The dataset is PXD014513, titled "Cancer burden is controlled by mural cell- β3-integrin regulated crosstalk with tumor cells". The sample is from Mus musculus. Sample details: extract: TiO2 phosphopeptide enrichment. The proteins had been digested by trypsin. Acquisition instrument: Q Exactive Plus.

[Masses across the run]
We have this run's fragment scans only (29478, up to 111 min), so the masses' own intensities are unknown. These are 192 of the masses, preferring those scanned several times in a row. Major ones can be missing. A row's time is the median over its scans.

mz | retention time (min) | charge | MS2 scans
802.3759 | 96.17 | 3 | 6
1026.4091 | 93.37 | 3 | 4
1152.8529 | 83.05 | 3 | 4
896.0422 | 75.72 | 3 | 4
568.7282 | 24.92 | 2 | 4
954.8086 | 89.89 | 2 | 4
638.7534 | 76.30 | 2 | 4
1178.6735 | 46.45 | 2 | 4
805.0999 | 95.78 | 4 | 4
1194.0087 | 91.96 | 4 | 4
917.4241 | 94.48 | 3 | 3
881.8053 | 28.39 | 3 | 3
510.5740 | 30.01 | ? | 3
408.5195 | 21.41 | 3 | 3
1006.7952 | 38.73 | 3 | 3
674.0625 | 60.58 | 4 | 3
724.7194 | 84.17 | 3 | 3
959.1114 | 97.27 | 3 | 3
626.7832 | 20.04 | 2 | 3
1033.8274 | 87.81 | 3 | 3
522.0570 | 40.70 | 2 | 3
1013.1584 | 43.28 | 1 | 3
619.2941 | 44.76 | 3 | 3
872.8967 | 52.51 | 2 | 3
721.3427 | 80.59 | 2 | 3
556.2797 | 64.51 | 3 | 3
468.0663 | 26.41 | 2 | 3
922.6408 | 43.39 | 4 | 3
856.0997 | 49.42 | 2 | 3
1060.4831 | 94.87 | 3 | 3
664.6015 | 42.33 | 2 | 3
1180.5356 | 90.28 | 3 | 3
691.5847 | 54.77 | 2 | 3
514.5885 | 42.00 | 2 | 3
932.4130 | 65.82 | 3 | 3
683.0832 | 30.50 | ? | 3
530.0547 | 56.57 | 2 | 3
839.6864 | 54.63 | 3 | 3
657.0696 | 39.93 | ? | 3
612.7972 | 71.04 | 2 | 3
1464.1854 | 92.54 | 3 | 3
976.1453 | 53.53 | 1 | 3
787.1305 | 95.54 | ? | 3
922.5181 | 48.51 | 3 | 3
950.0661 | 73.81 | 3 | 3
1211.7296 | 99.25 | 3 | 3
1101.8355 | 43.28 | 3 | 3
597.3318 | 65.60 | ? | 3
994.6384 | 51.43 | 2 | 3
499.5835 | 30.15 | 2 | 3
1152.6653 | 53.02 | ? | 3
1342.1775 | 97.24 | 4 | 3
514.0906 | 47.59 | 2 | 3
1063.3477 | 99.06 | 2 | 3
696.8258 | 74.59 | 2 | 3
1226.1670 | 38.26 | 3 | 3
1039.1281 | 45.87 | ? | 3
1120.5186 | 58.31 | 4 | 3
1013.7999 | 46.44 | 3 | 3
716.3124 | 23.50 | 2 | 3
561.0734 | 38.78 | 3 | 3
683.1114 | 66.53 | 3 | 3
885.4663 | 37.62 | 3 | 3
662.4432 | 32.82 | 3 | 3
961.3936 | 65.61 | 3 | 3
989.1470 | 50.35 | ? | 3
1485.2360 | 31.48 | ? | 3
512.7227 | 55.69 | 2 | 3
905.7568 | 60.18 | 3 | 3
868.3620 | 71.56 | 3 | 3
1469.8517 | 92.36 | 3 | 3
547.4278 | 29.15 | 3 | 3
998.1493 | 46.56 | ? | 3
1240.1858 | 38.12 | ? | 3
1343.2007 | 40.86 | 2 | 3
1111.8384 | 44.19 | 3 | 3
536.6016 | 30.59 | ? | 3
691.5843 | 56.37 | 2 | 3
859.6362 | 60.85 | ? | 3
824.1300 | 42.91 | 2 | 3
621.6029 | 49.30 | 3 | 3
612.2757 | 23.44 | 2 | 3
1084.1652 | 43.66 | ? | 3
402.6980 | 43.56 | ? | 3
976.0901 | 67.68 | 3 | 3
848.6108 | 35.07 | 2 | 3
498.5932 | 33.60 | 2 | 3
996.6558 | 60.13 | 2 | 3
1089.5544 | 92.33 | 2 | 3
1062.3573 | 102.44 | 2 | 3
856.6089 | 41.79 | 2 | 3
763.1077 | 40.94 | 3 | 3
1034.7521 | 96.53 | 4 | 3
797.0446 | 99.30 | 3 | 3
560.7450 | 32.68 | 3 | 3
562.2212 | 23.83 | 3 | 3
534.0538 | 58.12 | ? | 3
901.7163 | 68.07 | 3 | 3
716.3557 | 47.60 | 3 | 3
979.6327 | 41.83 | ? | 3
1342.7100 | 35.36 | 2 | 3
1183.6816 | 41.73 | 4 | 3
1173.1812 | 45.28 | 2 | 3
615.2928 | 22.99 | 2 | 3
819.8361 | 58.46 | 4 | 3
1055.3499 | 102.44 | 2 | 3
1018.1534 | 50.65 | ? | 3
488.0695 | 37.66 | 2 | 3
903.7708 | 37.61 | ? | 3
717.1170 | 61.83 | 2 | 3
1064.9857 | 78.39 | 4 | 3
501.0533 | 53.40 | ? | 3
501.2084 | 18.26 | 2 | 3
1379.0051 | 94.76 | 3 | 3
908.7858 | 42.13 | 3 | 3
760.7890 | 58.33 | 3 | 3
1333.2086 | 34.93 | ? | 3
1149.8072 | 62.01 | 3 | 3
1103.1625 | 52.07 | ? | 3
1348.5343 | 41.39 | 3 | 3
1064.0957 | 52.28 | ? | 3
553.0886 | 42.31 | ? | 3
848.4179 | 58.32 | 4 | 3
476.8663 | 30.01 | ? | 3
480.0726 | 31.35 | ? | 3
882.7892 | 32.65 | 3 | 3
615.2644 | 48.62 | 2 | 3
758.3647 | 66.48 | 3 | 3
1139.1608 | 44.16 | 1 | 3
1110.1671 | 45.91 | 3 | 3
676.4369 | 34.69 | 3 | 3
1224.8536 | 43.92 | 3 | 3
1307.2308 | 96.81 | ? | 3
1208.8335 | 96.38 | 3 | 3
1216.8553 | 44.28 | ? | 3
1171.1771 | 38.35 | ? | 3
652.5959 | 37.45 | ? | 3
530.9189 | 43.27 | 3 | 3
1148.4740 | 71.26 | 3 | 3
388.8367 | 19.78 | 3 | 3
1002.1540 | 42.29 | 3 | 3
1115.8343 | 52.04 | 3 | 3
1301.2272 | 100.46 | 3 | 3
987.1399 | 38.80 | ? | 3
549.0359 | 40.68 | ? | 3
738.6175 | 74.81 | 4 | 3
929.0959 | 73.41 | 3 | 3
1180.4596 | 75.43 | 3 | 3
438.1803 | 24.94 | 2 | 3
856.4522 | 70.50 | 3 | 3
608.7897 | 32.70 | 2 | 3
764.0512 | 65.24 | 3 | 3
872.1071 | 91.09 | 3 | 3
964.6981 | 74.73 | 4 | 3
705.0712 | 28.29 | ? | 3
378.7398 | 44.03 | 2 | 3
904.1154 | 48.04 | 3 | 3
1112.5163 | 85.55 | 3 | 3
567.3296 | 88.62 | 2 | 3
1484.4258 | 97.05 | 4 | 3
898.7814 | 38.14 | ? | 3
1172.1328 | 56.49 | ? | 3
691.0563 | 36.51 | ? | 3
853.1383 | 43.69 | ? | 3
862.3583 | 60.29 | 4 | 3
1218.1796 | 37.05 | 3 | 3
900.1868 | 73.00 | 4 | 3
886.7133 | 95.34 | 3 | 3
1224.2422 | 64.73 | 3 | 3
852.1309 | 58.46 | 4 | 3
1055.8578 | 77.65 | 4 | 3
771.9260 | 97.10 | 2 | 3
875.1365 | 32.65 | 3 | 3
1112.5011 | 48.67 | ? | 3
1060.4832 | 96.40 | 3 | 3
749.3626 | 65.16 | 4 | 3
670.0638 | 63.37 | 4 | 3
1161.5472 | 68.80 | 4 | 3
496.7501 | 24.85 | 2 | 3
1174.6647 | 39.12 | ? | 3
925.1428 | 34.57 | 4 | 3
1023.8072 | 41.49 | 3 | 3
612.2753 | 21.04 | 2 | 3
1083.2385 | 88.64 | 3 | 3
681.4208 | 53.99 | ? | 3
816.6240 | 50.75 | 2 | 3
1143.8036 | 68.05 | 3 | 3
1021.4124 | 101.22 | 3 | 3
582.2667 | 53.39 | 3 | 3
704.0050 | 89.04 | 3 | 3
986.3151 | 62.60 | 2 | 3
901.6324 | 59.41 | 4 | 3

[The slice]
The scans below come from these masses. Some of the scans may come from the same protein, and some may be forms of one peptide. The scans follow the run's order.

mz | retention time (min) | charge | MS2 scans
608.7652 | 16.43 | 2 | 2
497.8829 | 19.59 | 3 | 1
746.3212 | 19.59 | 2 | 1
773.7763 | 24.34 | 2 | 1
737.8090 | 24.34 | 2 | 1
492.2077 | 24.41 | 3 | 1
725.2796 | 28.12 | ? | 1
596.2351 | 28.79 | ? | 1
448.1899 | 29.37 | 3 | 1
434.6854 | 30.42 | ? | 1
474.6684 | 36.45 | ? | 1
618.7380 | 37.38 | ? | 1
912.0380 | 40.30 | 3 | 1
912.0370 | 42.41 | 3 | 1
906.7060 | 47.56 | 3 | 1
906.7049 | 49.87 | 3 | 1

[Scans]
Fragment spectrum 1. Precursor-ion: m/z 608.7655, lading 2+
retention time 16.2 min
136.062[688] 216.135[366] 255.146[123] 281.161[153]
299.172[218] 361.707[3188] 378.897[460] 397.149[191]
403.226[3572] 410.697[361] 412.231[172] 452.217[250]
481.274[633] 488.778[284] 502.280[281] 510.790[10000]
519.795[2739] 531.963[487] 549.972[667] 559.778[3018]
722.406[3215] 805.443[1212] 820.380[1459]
Leading candidate: SKT[Phospho]PPRQS[Phospho]R
Conf.: 0.85
Next best: S[Phospho]KTPPRQS[Phospho]R (0.05)
Source protein: Serine/arginine repetitive matrix protein 2 (Srrm2, Q8BTI8)
Peak labels (best match): 216.14 [b2] | 299.17 [b3-H3PO4] | 361.71 [y6-H3PO4(2+)] | 397.15 [b3] | 410.70 [y6(2+)] | 452.22 [y7-H3PO4(2+)] | 559.78 [precursor-H3PO4(2+)] | 722.41 [y6-H3PO4] | 820.38 [y6]

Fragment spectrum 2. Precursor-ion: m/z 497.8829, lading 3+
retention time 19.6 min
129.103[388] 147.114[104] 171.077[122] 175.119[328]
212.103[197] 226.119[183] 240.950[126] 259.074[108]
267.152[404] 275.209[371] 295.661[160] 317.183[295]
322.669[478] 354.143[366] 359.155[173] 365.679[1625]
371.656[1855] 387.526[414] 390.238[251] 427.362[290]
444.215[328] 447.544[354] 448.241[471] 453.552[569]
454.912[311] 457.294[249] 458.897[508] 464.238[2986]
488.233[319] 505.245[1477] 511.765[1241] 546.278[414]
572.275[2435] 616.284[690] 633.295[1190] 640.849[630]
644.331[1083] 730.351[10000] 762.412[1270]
Leading candidate: QSSS[Phospho]PYEDKDKK
Conf.: 0.85
Source protein: Serine/arginine repetitive matrix protein 2 (Srrm2, Q8BTI8)
Peak labels: 129.10 [y1-H2O] | 147.11 [y1] | 275.21 [y2] | 317.18 [y5(2+)] | 390.24 [y3] | 511.77 [y8(2+)] | 546.28 [y9-H3PO4(2+)] | 762.41 [y6]

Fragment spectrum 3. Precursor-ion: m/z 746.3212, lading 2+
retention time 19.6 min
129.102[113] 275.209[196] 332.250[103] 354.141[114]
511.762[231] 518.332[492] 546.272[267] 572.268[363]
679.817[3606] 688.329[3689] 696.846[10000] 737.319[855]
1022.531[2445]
Leading candidate: QSSS[Phospho]PYEDKDKK
Conf.: 0.85
Source protein: Serine/arginine repetitive matrix protein 2 (Srrm2, Q8BTI8)
Peak labels: 129.10 [y1-H2O] | 275.21 [y2] | 511.76 [y8(2+)] | 518.33 [y4] | 546.27 [y9-H3PO4(2+)] | 737.32 [precursor-H2O(2+)] | 1022.53 [y8]

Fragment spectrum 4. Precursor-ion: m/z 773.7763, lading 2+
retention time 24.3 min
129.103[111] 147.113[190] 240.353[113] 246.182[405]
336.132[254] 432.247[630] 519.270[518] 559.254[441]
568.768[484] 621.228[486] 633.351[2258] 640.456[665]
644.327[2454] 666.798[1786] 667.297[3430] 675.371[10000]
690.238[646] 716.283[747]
Leading candidate: QSHS[Phospho]ESS[Phospho]PDGEVK
Conf.: 0.25
Next best: QS[Phospho]HSESS[Phospho]PDGEVK (0.25); QSHSES[Phospho]S[Phospho]PDGEVK (0.20); QSHS[Phospho]ES[Phospho]SPDGEVK (0.05)
Source protein: Serine/arginine repetitive matrix protein 2 (Srrm2, Q8BTI8), if the peptide is right
Peak labels (best match): 129.10 [y1-H2O] | 147.11 [y1] | 246.18 [y2] | 336.13 [b3-NH3] | 432.25 [y4] | 644.33 [y6]

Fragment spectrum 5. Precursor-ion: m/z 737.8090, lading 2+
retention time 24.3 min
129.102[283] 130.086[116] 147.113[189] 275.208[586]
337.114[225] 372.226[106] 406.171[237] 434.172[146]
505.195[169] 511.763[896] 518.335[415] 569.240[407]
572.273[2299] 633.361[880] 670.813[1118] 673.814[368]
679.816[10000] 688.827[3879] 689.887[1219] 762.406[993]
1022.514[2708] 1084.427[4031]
Against scan 2, this peptide measures about 17.02 Da lighter. The peaks in common include that scan's y1, y2, y6 and y8(2+).
Leading candidate: [Gln->pyro-Glu]-QSSS[Phospho]PYEDKDKK
Conf.: 0.65
Next best: [Gln->pyro-Glu]-QS[Phospho]SSPYEDKDKK (0.20); [Gln->pyro-Glu]-QSS[Phospho]SPYEDKDKK (0.15)
Source protein: Serine/arginine repetitive matrix protein 2 (Srrm2, Q8BTI8)
Peak labels (best match): 129.10 [y1-H2O] | 130.09 [y1-NH3] | 147.11 [y1] | 275.21 [y2] | 372.23 [y3-H2O] | 505.20 [internal PYED] | 511.76 [y8(2+)] | 518.34 [y4] | 633.36 [y5] | 688.83 [precursor-H3PO4(2+)] | 762.41 [y6] | 1022.51 [y8]

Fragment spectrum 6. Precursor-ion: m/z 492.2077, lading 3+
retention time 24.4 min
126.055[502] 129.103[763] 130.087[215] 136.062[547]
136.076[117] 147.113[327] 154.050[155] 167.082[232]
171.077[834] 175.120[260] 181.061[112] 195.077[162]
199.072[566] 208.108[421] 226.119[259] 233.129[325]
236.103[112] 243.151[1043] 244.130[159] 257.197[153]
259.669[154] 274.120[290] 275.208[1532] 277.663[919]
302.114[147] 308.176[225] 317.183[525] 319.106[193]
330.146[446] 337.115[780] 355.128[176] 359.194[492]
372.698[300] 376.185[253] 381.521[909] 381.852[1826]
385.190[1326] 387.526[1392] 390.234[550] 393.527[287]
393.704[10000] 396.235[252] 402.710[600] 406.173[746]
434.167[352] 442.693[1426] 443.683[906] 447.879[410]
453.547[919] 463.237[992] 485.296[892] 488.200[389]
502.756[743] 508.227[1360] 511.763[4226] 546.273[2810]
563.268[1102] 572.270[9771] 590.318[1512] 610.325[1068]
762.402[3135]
Against scan 2, this peptide measures about 17.03 Da lighter. The peaks in common include scan 2's y1, y2, y3, y5(2+), y6 and y8(2+).
Leading candidate: [Gln->pyro-Glu]-QSSS[Phospho]PYEDKDKK
Conf.: 0.98
Source protein: Serine/arginine repetitive matrix protein 2 (Srrm2, Q8BTI8)
Peak labels: 129.10 [y1-H2O] | 130.09 [y1-NH3] | 136.08 [imm(Y)] | 147.11 [y1] | 171.08 [a2] | 181.06 [b2-H2O] | 199.07 [b2] | 257.20 [y2-H2O] | 259.67 [y4(2+)] | 275.21 [y2] | 308.18 [y5-H2O(2+)] | 317.18 [y5(2+)] | 355.13 [b4-H3PO4] | 372.70 [y6-H2O(2+)] | 390.23 [y3] | 463.24 [y7(2+)] | 488.20 [internal EDKD] | 502.76 [y8-H2O(2+)] | 511.76 [y8(2+)] | 546.27 [y9-H3PO4(2+)] | 762.40 [y6]

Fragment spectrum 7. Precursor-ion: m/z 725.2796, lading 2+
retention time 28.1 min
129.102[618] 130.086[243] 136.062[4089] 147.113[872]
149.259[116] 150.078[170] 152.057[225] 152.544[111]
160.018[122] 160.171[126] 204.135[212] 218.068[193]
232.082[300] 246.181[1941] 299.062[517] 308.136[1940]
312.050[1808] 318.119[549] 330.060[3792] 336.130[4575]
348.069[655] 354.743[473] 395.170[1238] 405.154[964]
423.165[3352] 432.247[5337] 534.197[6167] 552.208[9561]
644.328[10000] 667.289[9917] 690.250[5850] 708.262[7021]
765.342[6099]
Leading candidate: [Gln->pyro-Glu]-QSHSESS[Phospho]PDGEVK
Conf.: 0.70
Next best: [Gln->pyro-Glu]-QSHSES[Phospho]SPDGEVK (0.30)
Source protein: Serine/arginine repetitive matrix protein 2 (Srrm2, Q8BTI8)
Peak labels (best match): 129.10 [y1-H2O] | 130.09 [y1-NH3] | 147.11 [y1] | 246.18 [y2] | 308.14 [a3] | 318.12 [b3-H2O] | 336.13 [b3] | 395.17 [a4] | 405.15 [b4-H2O] | 423.17 [b4] | 432.25 [y4] | 534.20 [b5-H2O] | 552.21 [b5] | 644.33 [y6] | 708.26 [b7-H3PO4]

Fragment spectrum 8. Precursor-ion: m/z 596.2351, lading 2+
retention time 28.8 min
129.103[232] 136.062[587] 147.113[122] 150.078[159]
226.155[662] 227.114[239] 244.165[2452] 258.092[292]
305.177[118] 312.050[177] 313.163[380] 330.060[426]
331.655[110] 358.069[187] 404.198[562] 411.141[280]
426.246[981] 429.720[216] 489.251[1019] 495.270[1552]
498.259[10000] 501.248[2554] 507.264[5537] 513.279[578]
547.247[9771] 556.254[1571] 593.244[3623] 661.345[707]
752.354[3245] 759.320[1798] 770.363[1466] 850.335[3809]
Leading candidate: SRS[Phospho]IS[Phospho]PC[Carbamidomethyl]PK
Conf.: 0.55
Next best: S[Phospho]RSIS[Phospho]PC[Carbamidomethyl]PK (0.45)
Source protein: Serine/arginine repetitive matrix protein 2 (Srrm2, Q8BTI8)
Peak labels (best match): 129.10 [y1-H2O] | 147.11 [y1] | 226.16 [y2-H2O] | 227.11 [b2-NH3] | 244.17 [y2] | 258.09 [internal PC[Carbamidomethyl]] | 313.16 [b3-H3PO4] | 404.20 [y3] | 411.14 [b3] | 426.25 [b4-H3PO4] | 501.25 [y4] | 547.25 [precursor-H3PO4(2+)] | 593.24 [b5-H3PO4] | 850.34 [b7-H3PO4]

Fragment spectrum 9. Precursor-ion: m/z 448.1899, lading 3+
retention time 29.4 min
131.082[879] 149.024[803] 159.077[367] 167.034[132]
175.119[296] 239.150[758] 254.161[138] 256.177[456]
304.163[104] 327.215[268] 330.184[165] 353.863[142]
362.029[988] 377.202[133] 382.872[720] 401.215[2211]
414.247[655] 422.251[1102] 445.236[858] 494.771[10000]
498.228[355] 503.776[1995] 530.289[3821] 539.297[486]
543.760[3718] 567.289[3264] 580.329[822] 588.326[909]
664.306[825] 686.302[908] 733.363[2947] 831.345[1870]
Leading candidate: SAVRPS[Phospho]PS[Phospho]PER
Conf.: 0.99
Source protein: Serine/arginine repetitive matrix protein 2 (Srrm2, Q8BTI8)
Peak labels: 131.08 [a2] | 159.08 [b2] | 175.12 [y1] | 304.16 [y2] | 327.22 [internal AVR] | 401.22 [y3] | 414.25 [b4] | 543.76 [y9-H3PO4(2+)] | 567.29 [y5-H3PO4] | 831.35 [y7-H3PO4]

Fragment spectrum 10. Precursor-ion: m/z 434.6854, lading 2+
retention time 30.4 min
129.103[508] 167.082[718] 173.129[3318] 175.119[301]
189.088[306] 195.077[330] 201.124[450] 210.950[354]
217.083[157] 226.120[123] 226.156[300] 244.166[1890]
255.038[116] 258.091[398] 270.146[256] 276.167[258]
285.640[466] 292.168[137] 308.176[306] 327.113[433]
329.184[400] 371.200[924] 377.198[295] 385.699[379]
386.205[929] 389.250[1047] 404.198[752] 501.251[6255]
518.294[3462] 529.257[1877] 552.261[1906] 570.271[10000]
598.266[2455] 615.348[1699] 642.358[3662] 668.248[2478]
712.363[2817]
Leading candidate: SIS[Phospho]PC[Carbamidomethyl]PK
Conf.: 0.99
Source protein: Serine/arginine repetitive matrix protein 2 (Srrm2, Q8BTI8)
Peak labels: 129.10 [y1-H2O] | 173.13 [a2] | 201.12 [b2] | 226.16 [y2-H2O] | 244.17 [y2] | 258.09 [internal PC[Carbamidomethyl]] | 270.15 [b3-H3PO4] | 285.64 [y5-H3PO4(2+)] | 385.70 [precursor-H3PO4(2+)] | 404.20 [y3] | 501.25 [y4] | 570.27 [y5-H3PO4] | 668.25 [y5]

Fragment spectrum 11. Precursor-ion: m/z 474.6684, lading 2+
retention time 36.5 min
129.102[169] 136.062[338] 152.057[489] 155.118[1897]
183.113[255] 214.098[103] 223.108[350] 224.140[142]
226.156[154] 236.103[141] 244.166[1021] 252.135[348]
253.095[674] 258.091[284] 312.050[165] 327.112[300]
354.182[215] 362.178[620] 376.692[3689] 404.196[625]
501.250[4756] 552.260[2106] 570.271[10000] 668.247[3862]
Against scan 10, the neutral mass is about 79.97 Da heavier. Recurring here: scan 10's y2, y3, y4 and y5.
Leading candidate: S[Phospho]IS[Phospho]PC[Carbamidomethyl]PK
Conf.: 0.99
Source protein: Serine/arginine repetitive matrix protein 2 (Srrm2, Q8BTI8)
Peak labels: 129.10 [y1-H2O] | 183.11 [b2-H3PO4] | 226.16 [y2-H2O] | 244.17 [y2] | 253.10 [a2] | 258.09 [internal PC[Carbamidomethyl]] | 404.20 [y3] | 501.25 [y4] | 570.27 [y5-H3PO4] | 668.25 [y5]

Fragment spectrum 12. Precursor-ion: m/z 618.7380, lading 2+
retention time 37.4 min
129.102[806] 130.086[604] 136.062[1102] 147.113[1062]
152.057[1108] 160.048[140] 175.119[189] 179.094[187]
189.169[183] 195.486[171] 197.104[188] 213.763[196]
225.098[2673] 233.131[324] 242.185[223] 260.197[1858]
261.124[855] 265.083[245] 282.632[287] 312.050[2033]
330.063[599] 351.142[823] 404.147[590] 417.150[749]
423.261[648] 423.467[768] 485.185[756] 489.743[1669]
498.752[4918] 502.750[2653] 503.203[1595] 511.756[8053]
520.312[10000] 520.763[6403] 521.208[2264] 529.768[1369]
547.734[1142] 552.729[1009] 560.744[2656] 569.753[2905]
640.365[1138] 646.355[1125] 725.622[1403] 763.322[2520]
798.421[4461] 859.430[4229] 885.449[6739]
Leading candidate: HSGS[Phospho]TS[Phospho]PYLK
Conf.: 0.50
Next best: HS[Phospho]GSTS[Phospho]PYLK (0.25); HSGS[Phospho]T[Phospho]SPYLK (0.10); HSGST[Phospho]S[Phospho]PYLK (0.05)
Source protein: Serine/arginine repetitive matrix protein 2 (Srrm2, Q8BTI8)
Peak labels (best match): 129.10 [y1-H2O] | 130.09 [y1-NH3] | 147.11 [y1] | 197.10 [a2] | 225.10 [b2] | 242.19 [y2-H2O] | 260.20 [y2] | 351.14 [b4-H3PO4] | 423.26 [y3] | 520.31 [y4] | 569.75 [precursor-H3PO4(2+)]

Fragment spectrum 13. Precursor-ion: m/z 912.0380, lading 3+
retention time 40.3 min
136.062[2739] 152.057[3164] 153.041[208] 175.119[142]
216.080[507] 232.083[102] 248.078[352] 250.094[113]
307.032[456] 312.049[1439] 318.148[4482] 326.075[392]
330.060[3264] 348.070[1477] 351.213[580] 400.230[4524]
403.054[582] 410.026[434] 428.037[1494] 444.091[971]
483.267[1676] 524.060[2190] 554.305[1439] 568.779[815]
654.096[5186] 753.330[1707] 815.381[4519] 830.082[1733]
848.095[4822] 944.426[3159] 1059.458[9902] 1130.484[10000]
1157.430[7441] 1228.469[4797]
Leading candidate: SGT[Phospho]PPRPGSVTNM[Oxidation]QADEC[Carbamidomethyl]TAT[Phospho]PQR
Conf.: 0.75
Next best: S[Phospho]GTPPRPGSVTNM[Oxidation]QADEC[Carbamidomethyl]TAT[Phospho]PQR (0.15)
Source protein: Serine/arginine repetitive matrix protein 2 (Srrm2, Q8BTI8)
Peak labels (best match): 175.12 [y1] | 326.08 [b3] | 351.21 [internal PPR] | 400.23 [y3] | 483.27 [y4-H3PO4] | 554.31 [y5-H3PO4] | 753.33 [y6] | 815.38 [y7-H3PO4] | 944.43 [y8-H3PO4] | 1059.46 [y9-H3PO4] | 1130.48 [y10-H3PO4] | 1157.43 [y9] | 1228.47 [y10]

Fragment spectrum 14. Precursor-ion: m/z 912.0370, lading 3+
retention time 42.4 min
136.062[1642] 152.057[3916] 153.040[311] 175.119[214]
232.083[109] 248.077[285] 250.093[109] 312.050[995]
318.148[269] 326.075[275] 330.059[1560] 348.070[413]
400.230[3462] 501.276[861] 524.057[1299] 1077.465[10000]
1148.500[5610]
Leading candidate: SGT[Phospho]PPRPGS[Phospho]VTNM[Oxidation]QADEC[Carbamidomethyl]TATPQR
Conf.: 0.40
Next best: SGT[Phospho]PPRPGSVT[Phospho]NM[Oxidation]QADEC[Carbamidomethyl]TATPQR (0.20); S[Phospho]GTPPRPGS[Phospho]VTNM[Oxidation]QADEC[Carbamidomethyl]TATPQR (0.15); S[Phospho]GTPPRPGSVT[Phospho]NM[Oxidation]QADEC[Carbamidomethyl]TATPQR (0.10)
Source protein: Serine/arginine repetitive matrix protein 2 (Srrm2, Q8BTI8)
Peak labels (best match): 175.12 [y1] | 326.08 [b3] | 400.23 [y3] | 501.28 [y4] | 1077.47 [y9] | 1148.50 [y10]

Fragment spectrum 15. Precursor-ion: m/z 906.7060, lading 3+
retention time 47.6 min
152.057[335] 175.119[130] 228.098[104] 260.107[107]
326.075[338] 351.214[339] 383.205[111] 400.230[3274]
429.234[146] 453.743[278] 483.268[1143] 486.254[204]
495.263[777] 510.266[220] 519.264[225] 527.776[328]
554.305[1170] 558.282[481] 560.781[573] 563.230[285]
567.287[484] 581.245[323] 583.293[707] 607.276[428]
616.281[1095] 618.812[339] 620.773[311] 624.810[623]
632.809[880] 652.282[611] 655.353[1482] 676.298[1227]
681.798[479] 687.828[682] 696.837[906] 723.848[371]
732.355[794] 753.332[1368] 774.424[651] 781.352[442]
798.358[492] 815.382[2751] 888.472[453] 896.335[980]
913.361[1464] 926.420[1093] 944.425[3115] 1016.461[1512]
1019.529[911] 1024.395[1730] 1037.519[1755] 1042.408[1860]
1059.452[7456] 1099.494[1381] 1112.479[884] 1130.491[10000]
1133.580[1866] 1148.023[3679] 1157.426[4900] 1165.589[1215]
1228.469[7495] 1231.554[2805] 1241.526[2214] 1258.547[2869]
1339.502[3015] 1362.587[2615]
Leading candidate: SGT[Phospho]PPRPGSVTNMQADEC[Carbamidomethyl]TAT[Phospho]PQR
Conf.: 0.75
Next best: S[Phospho]GTPPRPGSVTNMQADEC[Carbamidomethyl]TAT[Phospho]PQR (0.20)
Source protein: Serine/arginine repetitive matrix protein 2 (Srrm2, Q8BTI8)
Peak labels (best match): 175.12 [y1] | 228.10 [b3-H3PO4] | 260.11 [internal MQ] | 326.08 [b3] | 351.21 [internal PPR] | 383.21 [y3-NH3] | 400.23 [y3] | 483.27 [y4-H3PO4] | 510.27 [b11-H3PO4(2+)] | 554.31 [y5-H3PO4] | 563.23 [y4-H2O] | 567.29 [b12-H3PO4(2+)] | 581.25 [y4] | 607.28 [b12-H2O(2+)] | 616.28 [b12(2+)] | 632.81 [b13-H3PO4(2+)] | 652.28 [y5] | 655.35 [y6-H3PO4] | 681.80 [b13(2+)] | 696.84 [b14-H3PO4(2+)] | 732.36 [b15-H3PO4(2+)] | 753.33 [y6] | 781.35 [b15(2+)] | 815.38 [y7-H3PO4] | 896.34 [y7-NH3] | 913.36 [y7] | 944.43 [y8-H3PO4] | 1016.46 [b10] | 1019.53 [b11-H3PO4] | 1024.40 [y8-H2O] | 1042.41 [y8] | 1059.45 [y9-H3PO4] | 1099.49 [b11-H2O] | 1130.49 [y10-H3PO4] | 1133.58 [b12-H3PO4] | 1157.43 [y9] | 1228.47 [y10] | 1231.55 [b12] | 1258.55 [y11-H3PO4] | 1339.50 [y11-NH3] | 1362.59 [b13]

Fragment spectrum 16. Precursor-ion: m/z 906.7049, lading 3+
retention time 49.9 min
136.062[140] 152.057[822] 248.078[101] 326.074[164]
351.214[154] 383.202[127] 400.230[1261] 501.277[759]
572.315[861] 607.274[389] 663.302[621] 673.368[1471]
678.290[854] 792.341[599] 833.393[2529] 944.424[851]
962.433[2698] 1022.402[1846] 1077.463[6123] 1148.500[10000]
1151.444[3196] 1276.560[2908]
Leading candidate: SGT[Phospho]PPRPGS[Phospho]VTNMQADEC[Carbamidomethyl]TATPQR
Conf.: 0.45
Next best: SGT[Phospho]PPRPGSVT[Phospho]NMQADEC[Carbamidomethyl]TATPQR (0.20); S[Phospho]GTPPRPGS[Phospho]VTNMQADEC[Carbamidomethyl]TATPQR (0.15); S[Phospho]GTPPRPGSVT[Phospho]NMQADEC[Carbamidomethyl]TATPQR (0.05)
Source protein: Serine/arginine repetitive matrix protein 2 (Srrm2, Q8BTI8)
Peak labels (best match): 326.07 [b3] | 351.21 [internal PPR] | 383.20 [y3-NH3] | 400.23 [y3] | 501.28 [y4] | 572.32 [y5] | 607.27 [b12-H3PO4(2+)] | 673.37 [y6] | 833.39 [y7] | 944.42 [y8-H2O] | 962.43 [y8] | 1077.46 [y9] | 1148.50 [y10] | 1276.56 [y11]

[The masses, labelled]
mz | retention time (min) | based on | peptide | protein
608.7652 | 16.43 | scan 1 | SKT[Phospho]PPRQS[Phospho]R (site uncertain) | Srrm2
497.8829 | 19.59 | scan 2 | QSSS[Phospho]PYEDKDKK | Srrm2
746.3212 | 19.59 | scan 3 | QSSS[Phospho]PYEDKDKK | Srrm2
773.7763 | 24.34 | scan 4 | QSHS[Phospho]ESS[Phospho]PDGEVK (only a guess) | Srrm2, if the peptide is right
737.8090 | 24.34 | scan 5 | [Gln->pyro-Glu]-QSSS[Phospho]PYEDKDKK (site uncertain) | Srrm2
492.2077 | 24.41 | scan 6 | [Gln->pyro-Glu]-QSSS[Phospho]PYEDKDKK | Srrm2
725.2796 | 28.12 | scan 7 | [Gln->pyro-Glu]-QSHSESS[Phospho]PDGEVK (site uncertain) | Srrm2
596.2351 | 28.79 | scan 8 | SRS[Phospho]IS[Phospho]PC[Carbamidomethyl]PK (site uncertain) | Srrm2
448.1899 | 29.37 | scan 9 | SAVRPS[Phospho]PS[Phospho]PER | Srrm2
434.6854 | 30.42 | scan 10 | SIS[Phospho]PC[Carbamidomethyl]PK | Srrm2
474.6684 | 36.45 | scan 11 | S[Phospho]IS[Phospho]PC[Carbamidomethyl]PK | Srrm2
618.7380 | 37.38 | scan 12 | HSGS[Phospho]TS[Phospho]PYLK (site uncertain) | Srrm2
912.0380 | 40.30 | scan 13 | SGT[Phospho]PPRPGSVTNM[Oxidation]QADEC[Carbamidomethyl]TAT[Phospho]PQR (site uncertain) | Srrm2
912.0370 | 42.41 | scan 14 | SGT[Phospho]PPRPGS[Phospho]VTNM[Oxidation]QADEC[Carbamidomethyl]TATPQR (site uncertain) | Srrm2
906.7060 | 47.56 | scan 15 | SGT[Phospho]PPRPGSVTNMQADEC[Carbamidomethyl]TAT[Phospho]PQR (site uncertain) | Srrm2
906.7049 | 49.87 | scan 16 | SGT[Phospho]PPRPGS[Phospho]VTNMQADEC[Carbamidomethyl]TATPQR (site uncertain) | Srrm2

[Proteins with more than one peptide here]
- Scans 1, 2, 3, 5, 6, 7, 8, 9, 10, 11, 12, 13, 14, 15 and 16: 8 peptides of Serine/arginine repetitive matrix protein 2 (Srrm2, Q8BTI8). These scans cover residues 330-341, 344-354, 803-811, 821-857, 924-932 and 959-968 of its 2703 residues. Scan 4 may belong here too.